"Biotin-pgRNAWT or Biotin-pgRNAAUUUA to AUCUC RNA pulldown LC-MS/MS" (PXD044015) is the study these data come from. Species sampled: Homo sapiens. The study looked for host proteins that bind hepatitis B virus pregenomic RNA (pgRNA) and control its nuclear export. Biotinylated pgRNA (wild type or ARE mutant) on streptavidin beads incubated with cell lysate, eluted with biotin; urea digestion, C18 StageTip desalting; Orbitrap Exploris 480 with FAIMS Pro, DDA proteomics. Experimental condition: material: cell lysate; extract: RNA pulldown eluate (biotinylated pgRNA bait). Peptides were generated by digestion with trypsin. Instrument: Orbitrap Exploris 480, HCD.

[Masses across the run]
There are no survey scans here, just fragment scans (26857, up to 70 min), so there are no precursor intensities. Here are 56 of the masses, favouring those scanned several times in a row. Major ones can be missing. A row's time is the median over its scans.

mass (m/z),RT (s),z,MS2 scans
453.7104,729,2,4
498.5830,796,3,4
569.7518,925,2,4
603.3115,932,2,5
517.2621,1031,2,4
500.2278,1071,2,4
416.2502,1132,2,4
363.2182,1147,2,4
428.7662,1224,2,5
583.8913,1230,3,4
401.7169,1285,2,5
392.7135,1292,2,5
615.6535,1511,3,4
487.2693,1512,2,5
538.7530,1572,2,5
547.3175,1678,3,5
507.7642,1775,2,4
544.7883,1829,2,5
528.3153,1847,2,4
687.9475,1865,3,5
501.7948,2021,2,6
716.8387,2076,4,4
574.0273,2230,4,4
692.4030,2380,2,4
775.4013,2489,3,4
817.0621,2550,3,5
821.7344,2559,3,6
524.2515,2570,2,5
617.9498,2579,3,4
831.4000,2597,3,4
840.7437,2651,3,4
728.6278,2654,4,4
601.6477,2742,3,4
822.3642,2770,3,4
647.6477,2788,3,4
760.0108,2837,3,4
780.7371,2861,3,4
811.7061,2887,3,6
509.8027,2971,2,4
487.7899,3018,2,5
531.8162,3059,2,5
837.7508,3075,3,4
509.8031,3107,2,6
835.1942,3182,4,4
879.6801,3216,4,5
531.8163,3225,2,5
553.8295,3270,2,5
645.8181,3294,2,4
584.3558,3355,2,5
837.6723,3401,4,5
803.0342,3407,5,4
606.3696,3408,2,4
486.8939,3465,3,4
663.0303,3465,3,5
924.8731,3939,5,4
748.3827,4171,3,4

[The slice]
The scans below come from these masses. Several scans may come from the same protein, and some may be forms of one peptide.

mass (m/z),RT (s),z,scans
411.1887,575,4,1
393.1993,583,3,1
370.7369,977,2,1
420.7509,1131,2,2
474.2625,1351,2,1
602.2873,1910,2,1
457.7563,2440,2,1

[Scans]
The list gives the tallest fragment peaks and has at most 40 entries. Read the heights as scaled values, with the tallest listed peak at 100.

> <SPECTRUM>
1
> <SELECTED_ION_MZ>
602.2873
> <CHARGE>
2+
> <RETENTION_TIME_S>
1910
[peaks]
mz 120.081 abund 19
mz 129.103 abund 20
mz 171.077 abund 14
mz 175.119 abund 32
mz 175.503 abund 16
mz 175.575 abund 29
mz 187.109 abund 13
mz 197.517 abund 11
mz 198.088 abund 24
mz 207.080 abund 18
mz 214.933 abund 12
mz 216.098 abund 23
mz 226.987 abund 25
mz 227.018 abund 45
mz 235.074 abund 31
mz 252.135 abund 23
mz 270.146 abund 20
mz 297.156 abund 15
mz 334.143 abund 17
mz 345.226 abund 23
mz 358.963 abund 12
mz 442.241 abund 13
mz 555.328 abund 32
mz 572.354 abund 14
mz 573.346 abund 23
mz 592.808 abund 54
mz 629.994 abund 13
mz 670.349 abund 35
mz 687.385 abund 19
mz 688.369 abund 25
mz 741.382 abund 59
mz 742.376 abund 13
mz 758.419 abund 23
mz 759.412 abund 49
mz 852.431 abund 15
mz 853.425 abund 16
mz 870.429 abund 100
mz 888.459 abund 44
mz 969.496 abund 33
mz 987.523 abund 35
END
Assigned peaks: none made
Leading candidate: none found

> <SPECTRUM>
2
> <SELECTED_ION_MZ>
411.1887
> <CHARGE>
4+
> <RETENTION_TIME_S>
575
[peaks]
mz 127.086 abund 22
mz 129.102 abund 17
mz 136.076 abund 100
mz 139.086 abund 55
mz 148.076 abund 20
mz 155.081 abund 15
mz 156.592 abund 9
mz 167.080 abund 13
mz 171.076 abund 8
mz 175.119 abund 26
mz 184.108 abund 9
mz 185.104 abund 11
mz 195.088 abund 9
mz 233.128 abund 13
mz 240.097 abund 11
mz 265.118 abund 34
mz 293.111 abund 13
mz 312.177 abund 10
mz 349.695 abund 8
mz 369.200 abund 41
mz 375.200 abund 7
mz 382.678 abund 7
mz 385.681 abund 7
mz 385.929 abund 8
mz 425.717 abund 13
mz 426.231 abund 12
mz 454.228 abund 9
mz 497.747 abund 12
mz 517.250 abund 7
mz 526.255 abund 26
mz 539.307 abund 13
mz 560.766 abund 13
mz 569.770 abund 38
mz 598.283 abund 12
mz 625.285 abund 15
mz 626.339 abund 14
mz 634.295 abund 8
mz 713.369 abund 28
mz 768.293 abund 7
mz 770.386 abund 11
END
Assigned peaks: imm(Y) at 136.08, y(2)++ at 156.59, y(1)+ at 175.12, a(2)+ at 184.11, y(3)++ at 185.10, int GH at 195.09, int YE-CO at 265.12, int YE at 293.11, y(2)+ at 312.18, y(3)+ at 369.20, y(15)++++ at 382.68, y(8)++ at 425.72, y(9)++ at 454.23, y(10)++ at 497.75, y(11)-H2O++ at 517.25, y(11)++ at 526.26, y(5)+ at 539.31, y(12)-H2O++ at 560.77, y(12)++ at 569.77, y(13)-H2O++ at 625.29, y(6)+ at 626.34, y(13)++ at 634.30, y(7)+ at 713.37
Leading candidate: [+57.0215]-GPYESGSGHSSGLGHR
Reliability: toss-up, 40%
Alternative assignments: GPYE[+57.0215]SGSGHSSGLGHR - long shot, 30%
Localization is not certain.

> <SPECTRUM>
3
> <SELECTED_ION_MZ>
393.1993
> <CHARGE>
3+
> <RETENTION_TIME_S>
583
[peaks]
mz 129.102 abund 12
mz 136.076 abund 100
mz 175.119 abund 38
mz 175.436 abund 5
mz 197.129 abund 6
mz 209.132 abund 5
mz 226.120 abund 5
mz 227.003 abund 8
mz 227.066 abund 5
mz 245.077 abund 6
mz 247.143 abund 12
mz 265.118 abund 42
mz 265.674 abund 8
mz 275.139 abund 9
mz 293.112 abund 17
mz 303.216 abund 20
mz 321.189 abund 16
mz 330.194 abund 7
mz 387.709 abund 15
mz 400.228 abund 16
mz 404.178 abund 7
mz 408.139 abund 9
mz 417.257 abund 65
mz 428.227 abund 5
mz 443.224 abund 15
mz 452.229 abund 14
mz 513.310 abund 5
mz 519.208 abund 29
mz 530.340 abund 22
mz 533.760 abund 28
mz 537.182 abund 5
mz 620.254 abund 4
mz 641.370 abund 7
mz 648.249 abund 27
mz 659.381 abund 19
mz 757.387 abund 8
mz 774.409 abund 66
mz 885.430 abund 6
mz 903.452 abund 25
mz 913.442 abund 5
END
Assigned peaks: y(1)+ at 175.12, y(3)++ at 209.13, y(4)++ at 265.67, y(5)-H2O++ at 321.19, y(5)++ at 330.19, y(3)-NH3+ at 400.23, y(3)+ at 417.26, y(4)-NH3+ at 513.31, b(4)+ at 519.21, y(4)+ at 530.34, a(5)+ at 620.25, y(5)-H2O+ at 641.37, b(5)+ at 648.25, y(5)+ at 659.38
Leading candidate: [+42.0106]-M[+15.9949]SLEEIKNR
Reliability: very likely, 90%
Alternative assignments: none in contention

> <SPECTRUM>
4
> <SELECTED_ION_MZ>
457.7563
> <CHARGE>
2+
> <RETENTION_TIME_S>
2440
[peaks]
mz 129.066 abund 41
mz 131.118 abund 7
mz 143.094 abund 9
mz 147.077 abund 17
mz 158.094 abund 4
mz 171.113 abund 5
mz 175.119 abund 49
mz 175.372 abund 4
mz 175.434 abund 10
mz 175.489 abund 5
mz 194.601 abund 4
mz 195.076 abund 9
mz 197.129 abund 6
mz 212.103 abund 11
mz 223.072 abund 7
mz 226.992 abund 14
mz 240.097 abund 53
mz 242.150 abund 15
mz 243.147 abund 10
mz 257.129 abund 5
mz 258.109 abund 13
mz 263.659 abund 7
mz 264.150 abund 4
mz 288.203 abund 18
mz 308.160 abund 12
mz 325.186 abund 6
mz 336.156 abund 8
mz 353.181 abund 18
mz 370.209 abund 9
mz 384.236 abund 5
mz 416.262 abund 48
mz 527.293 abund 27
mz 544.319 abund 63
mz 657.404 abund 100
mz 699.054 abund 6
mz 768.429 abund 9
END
Assigned peaks: y(1)-NH3+ at 158.09, y(1)+ at 175.12, b(2)-H2O+ at 240.10, int QL at 242.15, b(2)+ at 258.11, y(4)-NH3++ at 264.15, y(2)+ at 288.20, b(3)-H2O+ at 353.18, int QLQ at 370.21, y(3)+ at 416.26, y(4)-NH3+ at 527.29, y(4)+ at 544.32, y(5)+ at 657.40, y(6)-NH3+ at 768.43
Leading candidate: EQLQQLR
Reliability: likely, 75%
Alternative assignments: QELQQLR - long shot, 10%
The fragments do not clearly separate these candidates.

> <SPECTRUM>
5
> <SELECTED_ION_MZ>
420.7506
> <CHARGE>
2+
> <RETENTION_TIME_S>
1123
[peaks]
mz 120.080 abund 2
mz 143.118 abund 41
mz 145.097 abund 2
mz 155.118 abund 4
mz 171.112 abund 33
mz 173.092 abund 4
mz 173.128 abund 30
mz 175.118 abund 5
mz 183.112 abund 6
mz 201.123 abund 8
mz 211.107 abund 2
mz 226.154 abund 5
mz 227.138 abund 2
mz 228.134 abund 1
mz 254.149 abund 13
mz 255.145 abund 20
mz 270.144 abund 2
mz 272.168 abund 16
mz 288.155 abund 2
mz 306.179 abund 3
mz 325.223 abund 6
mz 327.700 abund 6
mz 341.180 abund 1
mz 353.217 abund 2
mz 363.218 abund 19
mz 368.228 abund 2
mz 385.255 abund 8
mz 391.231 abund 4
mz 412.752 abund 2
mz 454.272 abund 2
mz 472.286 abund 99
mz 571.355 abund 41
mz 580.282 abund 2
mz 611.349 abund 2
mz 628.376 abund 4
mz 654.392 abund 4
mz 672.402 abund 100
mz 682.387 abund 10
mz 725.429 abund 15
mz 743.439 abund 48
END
Assigned peaks: int AT-CO at 145.10, int AT at 173.09, int IS-CO at 173.13, y(1)+ at 175.12, int IS-H2O at 183.11, int IS at 201.12, y(2)-NH3+ at 255.15, b(3)+ at 270.14, y(2)+ at 272.17, y(6)-H2O++ at 327.70, y(7)-H2O++ at 363.22, y(5)+ at 571.36, y(6)-H2O+ at 654.39, y(6)+ at 672.40, y(7)-H2O+ at 725.43, y(7)+ at 743.44
Leading candidate: PATISVPR
Reliability: near certain, 99%
Alternative assignments: none in contention

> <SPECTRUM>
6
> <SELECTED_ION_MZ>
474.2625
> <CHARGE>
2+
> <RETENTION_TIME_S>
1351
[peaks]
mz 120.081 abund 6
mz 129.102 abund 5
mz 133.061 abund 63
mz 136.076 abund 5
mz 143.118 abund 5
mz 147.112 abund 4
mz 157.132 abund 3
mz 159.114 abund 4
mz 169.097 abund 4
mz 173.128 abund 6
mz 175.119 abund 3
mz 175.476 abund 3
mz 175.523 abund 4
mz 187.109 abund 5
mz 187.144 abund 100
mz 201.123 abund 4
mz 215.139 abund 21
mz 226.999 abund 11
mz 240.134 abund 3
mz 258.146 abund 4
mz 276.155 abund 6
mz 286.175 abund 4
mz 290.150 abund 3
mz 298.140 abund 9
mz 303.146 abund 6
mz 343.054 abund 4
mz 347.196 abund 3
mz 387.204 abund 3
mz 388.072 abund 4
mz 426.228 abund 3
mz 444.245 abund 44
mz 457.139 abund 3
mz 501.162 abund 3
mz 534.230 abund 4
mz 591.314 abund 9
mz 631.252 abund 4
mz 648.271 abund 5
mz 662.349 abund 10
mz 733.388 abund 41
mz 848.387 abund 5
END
Assigned peaks: imm(F) at 120.08, y(1)-H2O+ at 129.10, y(1)+ at 147.11, int PA at 169.10, a(2)+ at 187.14, b(2)+ at 215.14, y(2)-H2O+ at 258.15, y(2)+ at 276.16, b(3)+ at 286.18, int AAF at 290.15, int PAE at 298.14, y(3)+ at 347.20, int AAFP at 387.20, y(4)+ at 444.25, y(5)+ at 591.31, y(6)+ at 662.35, y(7)+ at 733.39
Leading candidate: TLAAFPAEK
Reliability: near certain, 99%
Alternative assignments: none in contention

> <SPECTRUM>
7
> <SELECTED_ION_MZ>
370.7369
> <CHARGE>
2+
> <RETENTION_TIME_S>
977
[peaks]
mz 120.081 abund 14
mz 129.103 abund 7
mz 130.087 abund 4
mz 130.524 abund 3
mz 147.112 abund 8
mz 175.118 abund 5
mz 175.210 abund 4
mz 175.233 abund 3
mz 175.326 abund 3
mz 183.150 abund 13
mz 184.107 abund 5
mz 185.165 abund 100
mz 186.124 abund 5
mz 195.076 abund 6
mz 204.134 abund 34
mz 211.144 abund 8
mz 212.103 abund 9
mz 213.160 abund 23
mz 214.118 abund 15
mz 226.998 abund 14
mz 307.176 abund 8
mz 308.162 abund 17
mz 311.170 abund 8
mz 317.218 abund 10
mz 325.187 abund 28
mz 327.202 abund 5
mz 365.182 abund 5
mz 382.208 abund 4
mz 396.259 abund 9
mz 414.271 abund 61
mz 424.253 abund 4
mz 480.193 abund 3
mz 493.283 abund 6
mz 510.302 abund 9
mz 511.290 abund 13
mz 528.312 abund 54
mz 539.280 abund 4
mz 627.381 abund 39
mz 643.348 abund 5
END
Assigned peaks: y(1)-H2O+ at 129.10, y(1)-NH3+ at 130.09, y(1)+ at 147.11, int PI-CO at 183.15, int NP-CO at 184.11, a(2)+ at 185.17, y(2)-H2O+ at 186.12, y(2)+ at 204.13, int PI at 211.14, int NP at 212.10, b(2)+ at 213.16, int VN at 214.12, int VNP at 311.17, y(3)+ at 317.22, int NPI at 325.19, b(3)+ at 327.20, int NPIG at 382.21, y(4)-H2O+ at 396.26, y(4)+ at 414.27, b(4)+ at 424.25, y(5)-NH3+ at 511.29, y(5)+ at 528.31, y(6)+ at 627.38
Leading candidate: IVNPIGK
Reliability: near certain, 99%
Alternative assignments: none in contention

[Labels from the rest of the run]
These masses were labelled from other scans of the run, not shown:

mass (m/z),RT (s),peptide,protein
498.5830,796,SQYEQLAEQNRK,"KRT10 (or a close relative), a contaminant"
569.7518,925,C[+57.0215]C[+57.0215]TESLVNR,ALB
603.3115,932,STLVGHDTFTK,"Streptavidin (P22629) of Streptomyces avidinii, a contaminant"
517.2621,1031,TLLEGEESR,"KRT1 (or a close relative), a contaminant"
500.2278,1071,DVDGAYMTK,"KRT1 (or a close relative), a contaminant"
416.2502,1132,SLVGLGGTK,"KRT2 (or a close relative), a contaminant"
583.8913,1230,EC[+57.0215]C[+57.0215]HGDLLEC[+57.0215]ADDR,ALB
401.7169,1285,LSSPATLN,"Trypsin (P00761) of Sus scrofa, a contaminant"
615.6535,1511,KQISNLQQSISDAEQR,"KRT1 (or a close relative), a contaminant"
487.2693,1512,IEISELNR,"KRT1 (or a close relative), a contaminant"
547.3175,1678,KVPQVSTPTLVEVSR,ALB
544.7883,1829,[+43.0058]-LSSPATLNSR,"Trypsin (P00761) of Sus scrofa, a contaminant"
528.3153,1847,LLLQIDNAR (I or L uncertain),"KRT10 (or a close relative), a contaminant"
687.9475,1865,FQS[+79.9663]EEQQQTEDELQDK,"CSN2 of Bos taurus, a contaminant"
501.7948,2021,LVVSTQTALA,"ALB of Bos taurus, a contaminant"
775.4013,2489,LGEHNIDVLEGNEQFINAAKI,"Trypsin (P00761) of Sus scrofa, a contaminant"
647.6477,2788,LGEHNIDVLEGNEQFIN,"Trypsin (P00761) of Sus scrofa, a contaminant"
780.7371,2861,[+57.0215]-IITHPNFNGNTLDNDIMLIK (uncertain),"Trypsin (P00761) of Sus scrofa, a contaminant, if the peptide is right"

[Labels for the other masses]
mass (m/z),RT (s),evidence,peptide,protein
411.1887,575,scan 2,[+57.0215]-GPYESGSGHSSGLGHR (only a guess),"HRNR, a contaminant, if the peptide is right"
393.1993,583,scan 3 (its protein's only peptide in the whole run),[+42.0106]-M[+15.9949]SLEEIKNR,ANKLE2 (rests on one peptide)
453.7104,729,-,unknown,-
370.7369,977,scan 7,IVNPIGK,SERPINA12
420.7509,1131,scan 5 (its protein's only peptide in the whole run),PATISVPR,DNAH3 (rests on one peptide)
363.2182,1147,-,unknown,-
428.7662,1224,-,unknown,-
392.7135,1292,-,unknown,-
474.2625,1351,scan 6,TLAAFPAEK,CPPED1
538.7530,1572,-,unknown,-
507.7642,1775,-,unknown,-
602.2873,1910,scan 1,unknown,-
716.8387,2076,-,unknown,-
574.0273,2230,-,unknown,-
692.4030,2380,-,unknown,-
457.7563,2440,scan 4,EQLQQLR (uncertain),-
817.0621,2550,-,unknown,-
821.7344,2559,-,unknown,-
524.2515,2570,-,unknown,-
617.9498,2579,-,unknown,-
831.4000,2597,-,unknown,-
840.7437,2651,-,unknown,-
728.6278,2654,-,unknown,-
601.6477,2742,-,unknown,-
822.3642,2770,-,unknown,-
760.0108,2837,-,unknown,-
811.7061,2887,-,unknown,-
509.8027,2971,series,"likely a PEG-type polymer or detergent, one of a series 44.026 Da apart in neutral mass",-
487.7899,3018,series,"likely a PEG-type polymer or detergent, one of a series 44.026 Da apart in neutral mass",-
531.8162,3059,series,"likely a PEG-type polymer or detergent, one of a series 44.026 Da apart in neutral mass",-
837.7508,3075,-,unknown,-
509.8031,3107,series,"likely a PEG-type polymer or detergent, one of a series 44.026 Da apart in neutral mass",-
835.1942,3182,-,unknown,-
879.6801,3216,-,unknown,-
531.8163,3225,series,"likely a PEG-type polymer or detergent, one of a series 44.026 Da apart in neutral mass",-
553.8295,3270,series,"likely a PEG-type polymer or detergent, one of a series 44.026 Da apart in neutral mass",-
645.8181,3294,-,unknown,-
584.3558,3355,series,"likely a PEG-type polymer or detergent, one of a series 44.026 Da apart in neutral mass",-
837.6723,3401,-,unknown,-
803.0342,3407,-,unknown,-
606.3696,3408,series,"likely a PEG-type polymer or detergent, one of a series 44.026 Da apart in neutral mass",-
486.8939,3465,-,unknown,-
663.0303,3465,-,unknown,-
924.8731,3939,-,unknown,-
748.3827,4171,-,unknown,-